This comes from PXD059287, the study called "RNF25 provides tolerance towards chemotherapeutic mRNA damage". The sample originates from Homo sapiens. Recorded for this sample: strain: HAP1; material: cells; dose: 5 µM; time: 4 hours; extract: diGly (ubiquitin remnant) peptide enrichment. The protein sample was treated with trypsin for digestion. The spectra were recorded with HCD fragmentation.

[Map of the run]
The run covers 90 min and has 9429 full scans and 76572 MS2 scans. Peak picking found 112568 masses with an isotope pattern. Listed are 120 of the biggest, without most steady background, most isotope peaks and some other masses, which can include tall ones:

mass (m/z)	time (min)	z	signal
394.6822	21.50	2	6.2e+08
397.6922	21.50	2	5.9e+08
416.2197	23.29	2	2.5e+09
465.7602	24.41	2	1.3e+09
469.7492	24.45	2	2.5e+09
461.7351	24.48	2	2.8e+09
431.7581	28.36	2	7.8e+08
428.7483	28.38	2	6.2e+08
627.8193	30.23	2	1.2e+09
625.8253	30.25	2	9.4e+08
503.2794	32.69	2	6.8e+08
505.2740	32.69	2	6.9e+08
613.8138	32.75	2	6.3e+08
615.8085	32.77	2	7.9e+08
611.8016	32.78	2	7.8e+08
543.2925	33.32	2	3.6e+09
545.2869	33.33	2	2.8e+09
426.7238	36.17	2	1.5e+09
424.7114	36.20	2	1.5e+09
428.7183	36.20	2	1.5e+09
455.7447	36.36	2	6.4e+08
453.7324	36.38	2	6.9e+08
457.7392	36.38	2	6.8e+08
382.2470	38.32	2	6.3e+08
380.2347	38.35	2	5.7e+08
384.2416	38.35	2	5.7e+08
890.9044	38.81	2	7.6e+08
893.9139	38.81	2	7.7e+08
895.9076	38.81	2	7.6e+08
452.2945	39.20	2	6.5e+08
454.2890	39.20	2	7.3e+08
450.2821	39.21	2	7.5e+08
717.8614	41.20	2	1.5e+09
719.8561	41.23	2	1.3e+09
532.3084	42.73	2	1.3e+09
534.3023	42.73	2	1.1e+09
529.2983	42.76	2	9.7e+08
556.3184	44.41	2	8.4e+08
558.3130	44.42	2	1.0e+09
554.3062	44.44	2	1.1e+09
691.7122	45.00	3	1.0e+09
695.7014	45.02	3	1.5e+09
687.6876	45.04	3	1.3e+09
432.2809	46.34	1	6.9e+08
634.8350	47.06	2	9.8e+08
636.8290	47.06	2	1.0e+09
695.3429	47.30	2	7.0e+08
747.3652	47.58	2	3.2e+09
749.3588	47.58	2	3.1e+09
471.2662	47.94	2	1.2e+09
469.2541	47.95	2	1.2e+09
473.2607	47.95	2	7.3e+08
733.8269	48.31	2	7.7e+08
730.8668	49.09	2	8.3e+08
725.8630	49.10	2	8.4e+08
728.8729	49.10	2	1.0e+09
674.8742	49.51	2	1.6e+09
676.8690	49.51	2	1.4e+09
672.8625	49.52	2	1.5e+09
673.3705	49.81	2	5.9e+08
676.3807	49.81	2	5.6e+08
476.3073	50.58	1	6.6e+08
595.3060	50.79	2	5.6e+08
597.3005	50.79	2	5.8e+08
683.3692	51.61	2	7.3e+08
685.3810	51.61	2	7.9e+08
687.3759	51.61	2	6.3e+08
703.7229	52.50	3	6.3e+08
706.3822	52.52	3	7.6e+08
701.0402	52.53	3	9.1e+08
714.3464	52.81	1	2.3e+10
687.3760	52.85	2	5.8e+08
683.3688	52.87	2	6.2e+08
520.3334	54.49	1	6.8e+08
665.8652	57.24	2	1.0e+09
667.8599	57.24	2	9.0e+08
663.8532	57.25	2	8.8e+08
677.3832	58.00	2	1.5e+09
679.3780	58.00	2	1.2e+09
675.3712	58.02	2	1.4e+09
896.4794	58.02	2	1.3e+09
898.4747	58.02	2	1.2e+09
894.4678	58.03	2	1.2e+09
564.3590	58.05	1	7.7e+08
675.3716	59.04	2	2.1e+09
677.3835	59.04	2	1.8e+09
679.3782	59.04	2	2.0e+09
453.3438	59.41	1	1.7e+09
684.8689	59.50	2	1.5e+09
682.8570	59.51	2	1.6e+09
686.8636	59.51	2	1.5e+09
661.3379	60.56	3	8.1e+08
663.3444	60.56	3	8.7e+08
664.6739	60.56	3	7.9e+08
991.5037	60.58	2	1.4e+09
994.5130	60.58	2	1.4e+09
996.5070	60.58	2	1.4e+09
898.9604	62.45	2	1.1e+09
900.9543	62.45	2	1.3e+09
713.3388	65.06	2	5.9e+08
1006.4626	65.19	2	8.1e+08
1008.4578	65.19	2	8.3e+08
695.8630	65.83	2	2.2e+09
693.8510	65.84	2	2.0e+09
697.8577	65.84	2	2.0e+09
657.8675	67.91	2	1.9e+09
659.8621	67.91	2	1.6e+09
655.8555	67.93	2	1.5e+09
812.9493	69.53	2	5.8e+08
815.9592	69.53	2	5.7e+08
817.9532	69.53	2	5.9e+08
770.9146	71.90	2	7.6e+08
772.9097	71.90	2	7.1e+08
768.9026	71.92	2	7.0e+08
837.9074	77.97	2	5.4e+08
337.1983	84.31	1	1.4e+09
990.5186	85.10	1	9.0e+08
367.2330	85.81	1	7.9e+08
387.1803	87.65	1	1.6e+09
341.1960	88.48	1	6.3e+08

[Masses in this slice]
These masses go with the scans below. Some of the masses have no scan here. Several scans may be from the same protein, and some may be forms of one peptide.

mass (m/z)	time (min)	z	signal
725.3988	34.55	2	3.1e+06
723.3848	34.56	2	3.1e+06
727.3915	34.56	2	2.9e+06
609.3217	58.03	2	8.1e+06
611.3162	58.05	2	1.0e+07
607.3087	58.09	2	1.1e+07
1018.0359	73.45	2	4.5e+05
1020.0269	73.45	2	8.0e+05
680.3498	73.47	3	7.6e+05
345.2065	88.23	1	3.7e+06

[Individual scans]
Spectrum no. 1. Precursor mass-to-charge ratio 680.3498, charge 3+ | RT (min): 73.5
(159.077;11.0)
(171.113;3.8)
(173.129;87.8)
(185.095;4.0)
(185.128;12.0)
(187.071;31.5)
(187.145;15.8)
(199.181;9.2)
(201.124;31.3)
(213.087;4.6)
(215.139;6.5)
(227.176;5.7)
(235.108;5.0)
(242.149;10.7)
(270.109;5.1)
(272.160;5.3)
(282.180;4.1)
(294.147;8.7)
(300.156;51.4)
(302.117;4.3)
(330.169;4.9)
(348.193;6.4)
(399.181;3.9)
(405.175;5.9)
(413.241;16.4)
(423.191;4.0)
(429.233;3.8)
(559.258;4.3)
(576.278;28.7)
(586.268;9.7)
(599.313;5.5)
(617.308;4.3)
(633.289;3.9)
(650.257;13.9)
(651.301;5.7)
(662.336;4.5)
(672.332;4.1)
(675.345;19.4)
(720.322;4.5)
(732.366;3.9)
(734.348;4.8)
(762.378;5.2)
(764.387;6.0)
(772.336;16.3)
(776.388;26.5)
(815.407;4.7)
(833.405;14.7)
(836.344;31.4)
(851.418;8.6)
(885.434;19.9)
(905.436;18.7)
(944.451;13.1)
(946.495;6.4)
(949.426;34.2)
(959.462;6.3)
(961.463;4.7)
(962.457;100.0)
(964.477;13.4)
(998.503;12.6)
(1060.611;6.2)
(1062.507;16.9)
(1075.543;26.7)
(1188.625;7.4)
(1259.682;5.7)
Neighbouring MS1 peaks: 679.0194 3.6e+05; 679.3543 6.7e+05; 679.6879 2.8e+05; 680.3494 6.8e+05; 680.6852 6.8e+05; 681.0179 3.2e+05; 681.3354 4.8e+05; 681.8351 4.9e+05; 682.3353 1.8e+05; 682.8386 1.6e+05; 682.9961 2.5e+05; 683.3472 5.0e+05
Proposed sequence: TVLDTSYALIGETVNNYR(+10)
How sure: confident
From: Centromere protein C (CENPC, Q03188)
Matched peaks:
185.13,y1
348.19,y2
576.28,y4
675.35,y5
776.39,y6
905.44,y7
962.46,y8
1075.54,y9
1188.63,y10
201.12,b2
429.23,b4
617.31,b6
851.42,b8
559.26,y4-NH3
944.45,y8-H2O
762.38,b7-H2O
833.41,b8-H2O
946.50,b9-H2O
173.13,a2
159.08,internal GE-CO
171.11,internal IG
187.07,internal GE
199.18,internal LI-CO
227.18,internal LI
235.11,internal YA
300.16,internal IGE
330.17,internal LDT
413.24,internal LIGE
423.19,internal TSYA

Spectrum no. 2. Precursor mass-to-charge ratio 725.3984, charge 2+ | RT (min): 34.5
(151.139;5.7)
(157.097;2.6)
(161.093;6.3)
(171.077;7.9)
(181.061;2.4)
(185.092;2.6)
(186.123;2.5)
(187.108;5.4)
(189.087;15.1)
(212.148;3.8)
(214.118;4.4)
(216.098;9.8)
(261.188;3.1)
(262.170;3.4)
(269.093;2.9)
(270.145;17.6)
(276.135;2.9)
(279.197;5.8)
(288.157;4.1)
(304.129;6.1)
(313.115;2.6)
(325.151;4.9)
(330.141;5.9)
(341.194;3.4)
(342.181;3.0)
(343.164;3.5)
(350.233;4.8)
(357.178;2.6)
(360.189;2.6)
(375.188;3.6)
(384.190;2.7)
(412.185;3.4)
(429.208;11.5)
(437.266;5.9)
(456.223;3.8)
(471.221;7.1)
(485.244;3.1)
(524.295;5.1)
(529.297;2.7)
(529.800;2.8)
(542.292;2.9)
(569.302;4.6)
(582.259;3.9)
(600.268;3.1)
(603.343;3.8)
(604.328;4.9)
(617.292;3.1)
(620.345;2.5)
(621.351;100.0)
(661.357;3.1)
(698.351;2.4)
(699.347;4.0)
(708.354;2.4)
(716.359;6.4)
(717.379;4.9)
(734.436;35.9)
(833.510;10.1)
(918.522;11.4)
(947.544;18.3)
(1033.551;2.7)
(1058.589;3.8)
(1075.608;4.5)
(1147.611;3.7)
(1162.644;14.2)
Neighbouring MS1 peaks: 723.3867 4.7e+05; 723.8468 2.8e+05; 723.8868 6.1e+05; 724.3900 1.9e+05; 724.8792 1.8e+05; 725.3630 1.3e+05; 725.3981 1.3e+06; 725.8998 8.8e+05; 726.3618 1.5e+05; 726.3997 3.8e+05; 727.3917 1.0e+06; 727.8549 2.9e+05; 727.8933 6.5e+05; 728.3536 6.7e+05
Proposed sequence: TSVSQNVIPSSAQK(+4)
How sure: confident
From: Centromere protein C (CENPC, Q03188)
Matched peaks:
151.14,y1
279.20,y2
350.23,y3
437.27,y4
524.30,y5
621.35,y6
734.44,y7
833.51,y8
947.54,y9
1075.61,y10
1162.64,y11
189.09,b2
288.16,b3
375.19,b4
617.29,b6
716.36,b7
261.19,y2-H2O
262.17,y2-NH3
603.34,y6-H2O
604.33,y6-NH3
1058.59,y10-NH3
529.30,y10-H2O^2
529.80,y10-NH3^2
171.08,b2-H2O
270.15,b3-H2O
357.18,b4-H2O
600.27,b6-NH3
698.35,b7-H2O
161.09,a2
157.10,internal PS-CO
185.09,internal PS
186.12,internal NV-CO
187.11,internal SV
214.12,internal NV
216.10,internal SQ
330.14,internal SQN
343.16,internal PSSA
429.21,internal VSQN
471.22,internal PSSAQ

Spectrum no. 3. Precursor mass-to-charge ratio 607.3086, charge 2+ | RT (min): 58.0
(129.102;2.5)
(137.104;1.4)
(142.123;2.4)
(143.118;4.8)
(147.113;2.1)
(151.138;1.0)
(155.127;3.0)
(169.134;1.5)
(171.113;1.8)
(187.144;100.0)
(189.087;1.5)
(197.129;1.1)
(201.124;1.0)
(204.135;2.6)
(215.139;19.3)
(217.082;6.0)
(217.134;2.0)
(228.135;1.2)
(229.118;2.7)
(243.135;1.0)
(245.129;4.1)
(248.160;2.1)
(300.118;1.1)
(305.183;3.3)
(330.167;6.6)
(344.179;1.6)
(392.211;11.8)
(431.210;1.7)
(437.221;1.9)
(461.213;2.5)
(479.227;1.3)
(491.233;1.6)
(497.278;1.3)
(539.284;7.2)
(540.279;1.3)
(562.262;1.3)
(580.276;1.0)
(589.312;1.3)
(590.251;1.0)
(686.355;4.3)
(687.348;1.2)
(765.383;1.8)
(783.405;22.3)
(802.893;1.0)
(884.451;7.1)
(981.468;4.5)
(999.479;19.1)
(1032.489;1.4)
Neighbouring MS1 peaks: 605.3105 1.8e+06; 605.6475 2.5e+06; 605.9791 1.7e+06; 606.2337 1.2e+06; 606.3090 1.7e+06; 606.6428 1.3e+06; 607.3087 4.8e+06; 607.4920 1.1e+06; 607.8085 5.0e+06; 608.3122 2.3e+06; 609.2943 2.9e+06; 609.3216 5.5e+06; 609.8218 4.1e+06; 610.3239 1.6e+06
Proposed sequence: TLDTPFFSTGK
How sure: confident
From: Centromere protein C (CENPC, Q03188)
Matched peaks:
147.11,y1
204.14,y2
305.18,y3
392.21,y4
539.28,y5
686.36,y6
783.41,y7
884.45,y8
999.48,y9
215.14,b2
330.17,b3
431.21,b4
129.10,y1-H2O
981.47,y9-H2O
491.23,y9-H2O^2
197.13,b2-H2O
187.14,a2
189.09,internal ST
201.12,internal LD-CO
217.08,internal DT
217.13,internal PF-CO
229.12,internal LD
245.13,internal PF
479.23,internal PFFS
580.28,internal PFFST

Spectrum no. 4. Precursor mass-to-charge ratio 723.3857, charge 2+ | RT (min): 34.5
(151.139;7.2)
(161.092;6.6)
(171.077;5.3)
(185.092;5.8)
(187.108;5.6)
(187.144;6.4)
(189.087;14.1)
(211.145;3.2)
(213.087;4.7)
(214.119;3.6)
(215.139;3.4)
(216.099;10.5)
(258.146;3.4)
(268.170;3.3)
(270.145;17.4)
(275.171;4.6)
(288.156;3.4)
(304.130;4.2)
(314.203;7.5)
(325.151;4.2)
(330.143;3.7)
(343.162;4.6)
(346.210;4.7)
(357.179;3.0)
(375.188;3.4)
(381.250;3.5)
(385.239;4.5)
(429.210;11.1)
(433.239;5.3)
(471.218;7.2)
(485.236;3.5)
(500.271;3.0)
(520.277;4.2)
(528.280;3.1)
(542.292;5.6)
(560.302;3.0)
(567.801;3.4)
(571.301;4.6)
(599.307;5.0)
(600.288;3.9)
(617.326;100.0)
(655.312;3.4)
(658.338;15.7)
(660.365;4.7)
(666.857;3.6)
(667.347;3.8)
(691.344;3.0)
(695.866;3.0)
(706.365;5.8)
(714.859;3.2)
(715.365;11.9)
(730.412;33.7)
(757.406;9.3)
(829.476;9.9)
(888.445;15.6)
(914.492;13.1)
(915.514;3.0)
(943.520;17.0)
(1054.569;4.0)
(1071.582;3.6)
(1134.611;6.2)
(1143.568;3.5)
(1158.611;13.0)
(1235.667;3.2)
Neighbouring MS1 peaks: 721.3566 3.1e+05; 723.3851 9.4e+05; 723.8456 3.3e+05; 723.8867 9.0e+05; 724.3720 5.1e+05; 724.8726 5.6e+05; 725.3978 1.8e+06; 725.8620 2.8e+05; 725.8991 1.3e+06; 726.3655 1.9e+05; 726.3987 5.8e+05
Compared with scan 2, the neutral mass is about 4.03 Da lighter. The peaks in common include scan 2's b2, b3 and b4. Shifted by that mass: that scan's y2 to 275.17, y3 to 346.21, y4 to 433.24, y5 to 520.28, y6 to 617.33.
Proposed sequence: TSVSQNVIPSSAQK
How sure: confident
From: Centromere protein C (CENPC, Q03188)
Matched peaks:
275.17,y2
346.21,y3
433.24,y4
520.28,y5
617.33,y6
730.41,y7
829.48,y8
943.52,y9
1071.58,y10
1158.61,y11
189.09,b2
288.16,b3
375.19,b4
258.15,y2-NH3
599.31,y6-H2O
571.30,y11-NH3^2
171.08,b2-H2O
270.15,b3-H2O
357.18,b4-H2O
485.24,b5-H2O
161.09,a2
185.09,internal PS
187.11,internal SV
211.15,internal IP
214.12,internal NV
216.10,internal SQ
330.14,internal SQN
343.16,internal PSSA
429.21,internal VSQN
471.22,internal PSSAQ

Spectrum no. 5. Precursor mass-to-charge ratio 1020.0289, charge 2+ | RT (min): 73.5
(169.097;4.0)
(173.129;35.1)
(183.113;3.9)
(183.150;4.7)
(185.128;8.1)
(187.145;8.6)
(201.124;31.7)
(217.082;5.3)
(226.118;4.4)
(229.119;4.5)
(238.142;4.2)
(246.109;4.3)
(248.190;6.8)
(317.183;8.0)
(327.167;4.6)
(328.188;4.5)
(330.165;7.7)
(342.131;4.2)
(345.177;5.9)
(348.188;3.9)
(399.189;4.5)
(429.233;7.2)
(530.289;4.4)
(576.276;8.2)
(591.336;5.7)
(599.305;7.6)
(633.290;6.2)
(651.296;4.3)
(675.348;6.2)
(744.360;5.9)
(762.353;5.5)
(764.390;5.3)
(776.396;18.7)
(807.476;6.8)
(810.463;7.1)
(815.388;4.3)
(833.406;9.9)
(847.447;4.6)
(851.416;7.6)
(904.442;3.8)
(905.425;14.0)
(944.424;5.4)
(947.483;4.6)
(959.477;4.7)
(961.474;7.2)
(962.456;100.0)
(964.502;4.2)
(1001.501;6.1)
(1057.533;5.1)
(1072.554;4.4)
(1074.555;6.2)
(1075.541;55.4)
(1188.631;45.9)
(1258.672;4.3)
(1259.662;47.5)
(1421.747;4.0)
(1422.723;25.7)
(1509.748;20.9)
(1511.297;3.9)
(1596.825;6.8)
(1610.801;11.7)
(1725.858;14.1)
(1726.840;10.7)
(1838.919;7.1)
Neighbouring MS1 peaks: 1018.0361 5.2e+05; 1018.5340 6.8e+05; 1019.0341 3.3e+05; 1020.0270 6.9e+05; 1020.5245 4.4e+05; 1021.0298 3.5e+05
Same neutral mass as scan 1, at another charge and at about the same time. Shared peaks include scan 1's y2, y4, y5, y6, y7, y8, y9 and y10.
Proposed sequence: TVLDTSYALIGETVNNYR(+10)
How sure: fairly confident
From: Centromere protein C (CENPC, Q03188)
Matched peaks:
185.13,y1
348.19,y2
576.28,y4
675.35,y5
776.40,y6
905.43,y7
962.46,y8
1075.54,y9
1188.63,y10
1259.66,y11
1422.72,y12
1509.75,y13
1610.80,y14
1725.86,y15
1838.92,y16
201.12,b2
429.23,b4
530.29,b5
851.42,b8
964.50,b9
1057.53,y9-H2O
183.11,b2-H2O
599.31,b6-H2O
762.35,b7-H2O
833.41,b8-H2O
173.13,a2
217.08,internal DT
229.12,internal LD
328.19,internal VLD
330.17,internal LDT

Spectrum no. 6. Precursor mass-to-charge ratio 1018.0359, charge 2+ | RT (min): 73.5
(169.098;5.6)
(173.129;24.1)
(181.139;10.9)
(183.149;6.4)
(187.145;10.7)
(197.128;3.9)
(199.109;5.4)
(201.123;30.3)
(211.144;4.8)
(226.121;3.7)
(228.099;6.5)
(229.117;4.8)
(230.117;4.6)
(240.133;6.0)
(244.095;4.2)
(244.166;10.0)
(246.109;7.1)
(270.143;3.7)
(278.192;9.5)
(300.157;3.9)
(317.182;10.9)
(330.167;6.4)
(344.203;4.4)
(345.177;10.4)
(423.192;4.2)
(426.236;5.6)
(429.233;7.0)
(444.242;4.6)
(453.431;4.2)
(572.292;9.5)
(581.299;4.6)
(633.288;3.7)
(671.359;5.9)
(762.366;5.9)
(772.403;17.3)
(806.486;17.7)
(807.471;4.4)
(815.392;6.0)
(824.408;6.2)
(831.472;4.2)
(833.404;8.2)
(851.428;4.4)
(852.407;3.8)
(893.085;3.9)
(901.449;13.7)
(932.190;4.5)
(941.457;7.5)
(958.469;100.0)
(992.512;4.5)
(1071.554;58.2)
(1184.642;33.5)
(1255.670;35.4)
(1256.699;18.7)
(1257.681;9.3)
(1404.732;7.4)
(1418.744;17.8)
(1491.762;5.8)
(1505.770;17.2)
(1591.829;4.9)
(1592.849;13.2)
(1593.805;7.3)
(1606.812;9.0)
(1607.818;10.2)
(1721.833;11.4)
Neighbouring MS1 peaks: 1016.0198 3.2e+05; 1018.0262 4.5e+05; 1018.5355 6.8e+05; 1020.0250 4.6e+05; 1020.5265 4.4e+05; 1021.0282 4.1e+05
Compared with scan 1, the neutral mass is about 3.97 Da lighter. The peaks in common include scan 1's b2, b4 and b8. Shifted by that mass: that scan's y5 to 671.36, y6 to 772.40, y7 to 901.45, y8 to 958.47, y9 to 1071.55.
Proposed sequence: TVLDTSYALIGETVNNYR(+6)
How sure: fairly confident
From: Centromere protein C (CENPC, Q03188)
Matched peaks:
181.14,y1
344.20,y2
572.29,y4
671.36,y5
772.40,y6
901.45,y7
958.47,y8
1071.55,y9
1184.64,y10
1255.67,y11
1418.74,y12
1505.77,y13
1606.81,y14
1721.83,y15
201.12,b2
429.23,b4
851.43,b8
941.46,y8-NH3
852.41,y15-H2O^2
762.37,b7-H2O
833.40,b8-H2O
173.13,a2
229.12,internal LD
300.16,internal IGE
330.17,internal LDT
1607.82,y14 iso1

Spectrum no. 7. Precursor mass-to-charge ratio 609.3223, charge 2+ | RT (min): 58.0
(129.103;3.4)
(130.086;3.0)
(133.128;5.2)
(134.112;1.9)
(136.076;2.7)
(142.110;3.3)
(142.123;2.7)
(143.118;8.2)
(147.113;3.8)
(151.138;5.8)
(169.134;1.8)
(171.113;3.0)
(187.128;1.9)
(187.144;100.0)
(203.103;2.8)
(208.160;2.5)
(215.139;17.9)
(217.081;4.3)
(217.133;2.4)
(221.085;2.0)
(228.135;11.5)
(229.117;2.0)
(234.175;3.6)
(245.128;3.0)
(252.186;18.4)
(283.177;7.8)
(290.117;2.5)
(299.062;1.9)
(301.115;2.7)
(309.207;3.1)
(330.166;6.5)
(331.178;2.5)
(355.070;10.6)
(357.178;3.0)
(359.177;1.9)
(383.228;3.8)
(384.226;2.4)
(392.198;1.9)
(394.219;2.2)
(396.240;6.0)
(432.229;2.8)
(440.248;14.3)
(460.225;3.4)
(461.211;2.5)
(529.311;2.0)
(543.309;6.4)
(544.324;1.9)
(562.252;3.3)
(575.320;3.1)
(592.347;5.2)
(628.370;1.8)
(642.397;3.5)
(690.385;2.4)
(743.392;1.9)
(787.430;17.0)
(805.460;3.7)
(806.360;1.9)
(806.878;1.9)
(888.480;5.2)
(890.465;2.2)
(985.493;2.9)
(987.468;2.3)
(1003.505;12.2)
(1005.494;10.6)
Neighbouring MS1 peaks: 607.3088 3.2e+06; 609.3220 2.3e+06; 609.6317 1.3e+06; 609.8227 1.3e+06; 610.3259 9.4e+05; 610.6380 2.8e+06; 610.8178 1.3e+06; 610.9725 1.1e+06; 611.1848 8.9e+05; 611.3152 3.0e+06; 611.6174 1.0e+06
Against scan 3, this peptide measures about 4.03 Da heavier. The peaks in common include scan 3's b2 and b3. Moved by the same mass: scan 3's y1 to 151.14, y2 to 208.16, y3 to 309.21, y4 to 396.24, y5 to 543.31.
Proposed sequence: TLDTPFFSTGK(+4)
How sure: confident
From: Centromere protein C (CENPC, Q03188)
Matched peaks:
151.14,y1
208.16,y2
309.21,y3
396.24,y4
543.31,y5
787.43,y7
394.22,y7^2
888.48,y8
1003.51,y9
215.14,b2
330.17,b3
133.13,y1-H2O
134.11,y1-NH3
985.49,y9-H2O
187.14,a2
217.08,internal DT
217.13,internal PF-CO
229.12,internal LD
245.13,internal PF
392.20,internal PFF

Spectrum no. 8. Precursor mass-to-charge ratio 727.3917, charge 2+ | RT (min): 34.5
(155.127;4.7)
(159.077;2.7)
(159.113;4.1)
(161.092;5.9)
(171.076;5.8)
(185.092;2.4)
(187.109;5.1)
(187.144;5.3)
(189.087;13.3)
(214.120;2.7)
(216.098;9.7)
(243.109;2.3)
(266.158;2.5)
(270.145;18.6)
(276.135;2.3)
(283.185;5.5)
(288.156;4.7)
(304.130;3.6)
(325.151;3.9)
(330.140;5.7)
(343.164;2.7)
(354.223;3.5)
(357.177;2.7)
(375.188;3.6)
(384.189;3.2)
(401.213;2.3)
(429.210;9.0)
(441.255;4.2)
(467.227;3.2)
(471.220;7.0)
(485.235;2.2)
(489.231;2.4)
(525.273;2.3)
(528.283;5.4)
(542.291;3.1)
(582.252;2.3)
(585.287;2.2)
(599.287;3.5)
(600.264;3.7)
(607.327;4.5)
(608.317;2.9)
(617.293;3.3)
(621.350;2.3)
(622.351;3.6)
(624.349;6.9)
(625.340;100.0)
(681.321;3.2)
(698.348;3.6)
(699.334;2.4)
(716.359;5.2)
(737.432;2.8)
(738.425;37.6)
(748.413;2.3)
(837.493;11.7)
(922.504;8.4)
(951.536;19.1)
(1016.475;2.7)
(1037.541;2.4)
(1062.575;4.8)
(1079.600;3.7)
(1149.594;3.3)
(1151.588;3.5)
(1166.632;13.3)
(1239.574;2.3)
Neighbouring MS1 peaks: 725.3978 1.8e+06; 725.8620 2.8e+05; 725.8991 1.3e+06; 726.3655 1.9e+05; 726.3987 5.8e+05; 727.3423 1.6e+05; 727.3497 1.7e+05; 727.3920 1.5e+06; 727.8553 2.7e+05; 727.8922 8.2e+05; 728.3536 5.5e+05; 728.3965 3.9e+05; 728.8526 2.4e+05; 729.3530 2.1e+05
Relative to scan 4, the neutral mass is about 8.01 Da heavier. Recurring here: that scan's b2, b3 and b4. Moved by the same mass: scan 4's y2 to 283.19, y3 to 354.22, y4 to 441.26, y5 to 528.28, y6 to 625.34.
Proposed sequence: TSVSQNVIPSSAQK(+8)
How sure: confident
From: Centromere protein C (CENPC, Q03188)
Matched peaks:
155.13,y1
283.19,y2
354.22,y3
441.26,y4
528.28,y5
625.34,y6
738.43,y7
837.49,y8
951.54,y9
1079.60,y10
1166.63,y11
189.09,b2
288.16,b3
375.19,b4
617.29,b6
716.36,b7
266.16,y2-NH3
607.33,y6-H2O
608.32,y6-NH3
1062.58,y10-NH3
1149.59,y11-NH3
624.35,y12-H2O^2
171.08,b2-H2O
270.15,b3-H2O
357.18,b4-H2O
485.24,b5-H2O
600.26,b6-NH3
698.35,b7-H2O
699.33,b7-NH3
161.09,a2
159.08,internal SA
159.11,internal SV-CO
185.09,internal PS
187.11,internal SV
214.12,internal NV
216.10,internal SQ
243.11,internal QN
330.14,internal SQN
343.16,internal PSSA
429.21,internal VSQN
471.22,internal PSSAQ

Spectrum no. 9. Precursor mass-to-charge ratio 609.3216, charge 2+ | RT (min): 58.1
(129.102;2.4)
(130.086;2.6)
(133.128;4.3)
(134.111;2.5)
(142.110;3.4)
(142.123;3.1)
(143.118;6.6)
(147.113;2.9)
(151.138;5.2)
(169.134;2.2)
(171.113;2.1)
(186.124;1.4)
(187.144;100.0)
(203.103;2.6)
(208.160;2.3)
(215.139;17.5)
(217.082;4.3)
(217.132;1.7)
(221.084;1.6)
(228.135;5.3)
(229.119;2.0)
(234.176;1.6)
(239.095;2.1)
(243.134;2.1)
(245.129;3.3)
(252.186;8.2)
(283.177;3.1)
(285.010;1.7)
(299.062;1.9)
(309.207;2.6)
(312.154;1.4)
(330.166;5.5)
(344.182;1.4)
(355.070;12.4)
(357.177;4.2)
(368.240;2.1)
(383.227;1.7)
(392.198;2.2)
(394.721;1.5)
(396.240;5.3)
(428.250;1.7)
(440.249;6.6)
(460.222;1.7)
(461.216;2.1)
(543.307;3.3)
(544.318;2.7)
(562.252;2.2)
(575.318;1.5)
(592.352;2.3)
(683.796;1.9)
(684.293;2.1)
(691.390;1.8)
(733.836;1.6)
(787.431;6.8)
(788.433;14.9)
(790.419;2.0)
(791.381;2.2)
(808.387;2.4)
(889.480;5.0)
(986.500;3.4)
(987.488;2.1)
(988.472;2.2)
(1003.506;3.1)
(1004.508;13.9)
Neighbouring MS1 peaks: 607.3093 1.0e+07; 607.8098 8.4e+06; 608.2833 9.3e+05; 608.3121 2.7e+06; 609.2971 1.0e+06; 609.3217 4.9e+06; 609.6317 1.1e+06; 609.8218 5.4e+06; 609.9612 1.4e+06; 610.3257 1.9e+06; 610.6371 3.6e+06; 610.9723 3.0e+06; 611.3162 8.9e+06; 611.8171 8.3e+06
Same precursor as scan 7 and at about the same time. Shared peaks include that scan's b3, y1, y2, y3, y4, y5, y7 and y9.
Proposed sequence: TLDTPFFSTGK(+4)
How sure: confident
From: Centromere protein C (CENPC, Q03188)
Matched peaks:
151.14,y1
208.16,y2
309.21,y3
396.24,y4
543.31,y5
787.43,y7
1003.51,y9
215.14,b2
330.17,b3
133.13,y1-H2O
134.11,y1-NH3
312.15,b3-H2O
187.14,a2
217.08,internal DT
217.13,internal PF-CO
229.12,internal LD
245.13,internal PF
392.20,internal PFF

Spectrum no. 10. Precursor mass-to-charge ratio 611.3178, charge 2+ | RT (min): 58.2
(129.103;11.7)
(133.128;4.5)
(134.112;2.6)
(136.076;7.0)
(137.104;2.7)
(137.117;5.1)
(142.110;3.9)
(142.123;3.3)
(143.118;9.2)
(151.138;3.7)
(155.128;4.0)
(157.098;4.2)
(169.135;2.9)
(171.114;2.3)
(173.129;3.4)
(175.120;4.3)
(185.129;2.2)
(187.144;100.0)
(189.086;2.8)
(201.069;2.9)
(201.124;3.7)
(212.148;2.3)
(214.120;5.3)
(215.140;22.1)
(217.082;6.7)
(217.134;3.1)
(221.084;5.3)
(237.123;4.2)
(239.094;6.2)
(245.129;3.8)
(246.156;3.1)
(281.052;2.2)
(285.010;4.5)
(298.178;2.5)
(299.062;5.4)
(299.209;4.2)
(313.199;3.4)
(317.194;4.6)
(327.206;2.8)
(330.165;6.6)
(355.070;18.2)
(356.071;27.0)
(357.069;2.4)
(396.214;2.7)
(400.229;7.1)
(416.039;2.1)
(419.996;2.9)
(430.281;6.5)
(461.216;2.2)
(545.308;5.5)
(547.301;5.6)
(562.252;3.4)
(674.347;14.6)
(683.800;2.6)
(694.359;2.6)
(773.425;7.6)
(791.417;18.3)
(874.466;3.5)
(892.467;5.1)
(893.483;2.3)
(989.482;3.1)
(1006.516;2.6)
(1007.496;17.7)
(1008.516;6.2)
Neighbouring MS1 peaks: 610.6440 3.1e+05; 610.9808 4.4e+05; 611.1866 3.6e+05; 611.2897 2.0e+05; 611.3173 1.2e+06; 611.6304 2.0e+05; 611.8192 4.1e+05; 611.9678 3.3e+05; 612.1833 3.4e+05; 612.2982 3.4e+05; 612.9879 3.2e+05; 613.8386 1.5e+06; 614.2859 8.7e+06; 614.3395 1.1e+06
Compared with scan 3, the neutral mass is about 8.02 Da heavier. The peaks in common include scan 3's b2 and b3. Moved by the same mass: that scan's y1 to 155.13, y2 to 212.15, y3 to 313.20, y4 to 400.23, y5 to 547.30.
Proposed sequence: TLDTPFFSTGK(+8)
How sure: confident
From: Centromere protein C (CENPC, Q03188)
Matched peaks:
155.13,y1
212.15,y2
313.20,y3
400.23,y4
547.30,y5
694.36,y6
791.42,y7
396.21,y7^2
892.47,y8
1007.50,y9
215.14,b2
330.17,b3
137.12,y1-H2O
874.47,y8-H2O
989.48,y9-H2O
187.14,a2
189.09,internal ST
217.08,internal DT
217.13,internal PF-CO
245.13,internal PF

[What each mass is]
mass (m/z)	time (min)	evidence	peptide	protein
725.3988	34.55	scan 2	TSVSQNVIPSSAQK(+4)	CENPC
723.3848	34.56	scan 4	TSVSQNVIPSSAQK	CENPC
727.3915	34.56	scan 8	TSVSQNVIPSSAQK(+8)	CENPC
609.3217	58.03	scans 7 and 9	TLDTPFFSTGK(+4)	CENPC
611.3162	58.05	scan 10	TLDTPFFSTGK(+8)	CENPC
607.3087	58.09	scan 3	TLDTPFFSTGK	CENPC
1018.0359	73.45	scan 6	TVLDTSYALIGETVNNYR(+6)	CENPC
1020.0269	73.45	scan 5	TVLDTSYALIGETVNNYR(+10)	CENPC
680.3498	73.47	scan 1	TVLDTSYALIGETVNNYR(+10)	CENPC
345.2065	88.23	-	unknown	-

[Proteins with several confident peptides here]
- Scans 1, 2, 3, 4, 5, 6, 7, 8, 9 and 10: 3 peptides of Centromere protein C (CENPC, Q03188). These scans cover residues 167-180, 379-396 and 861-871 of its 943 residues.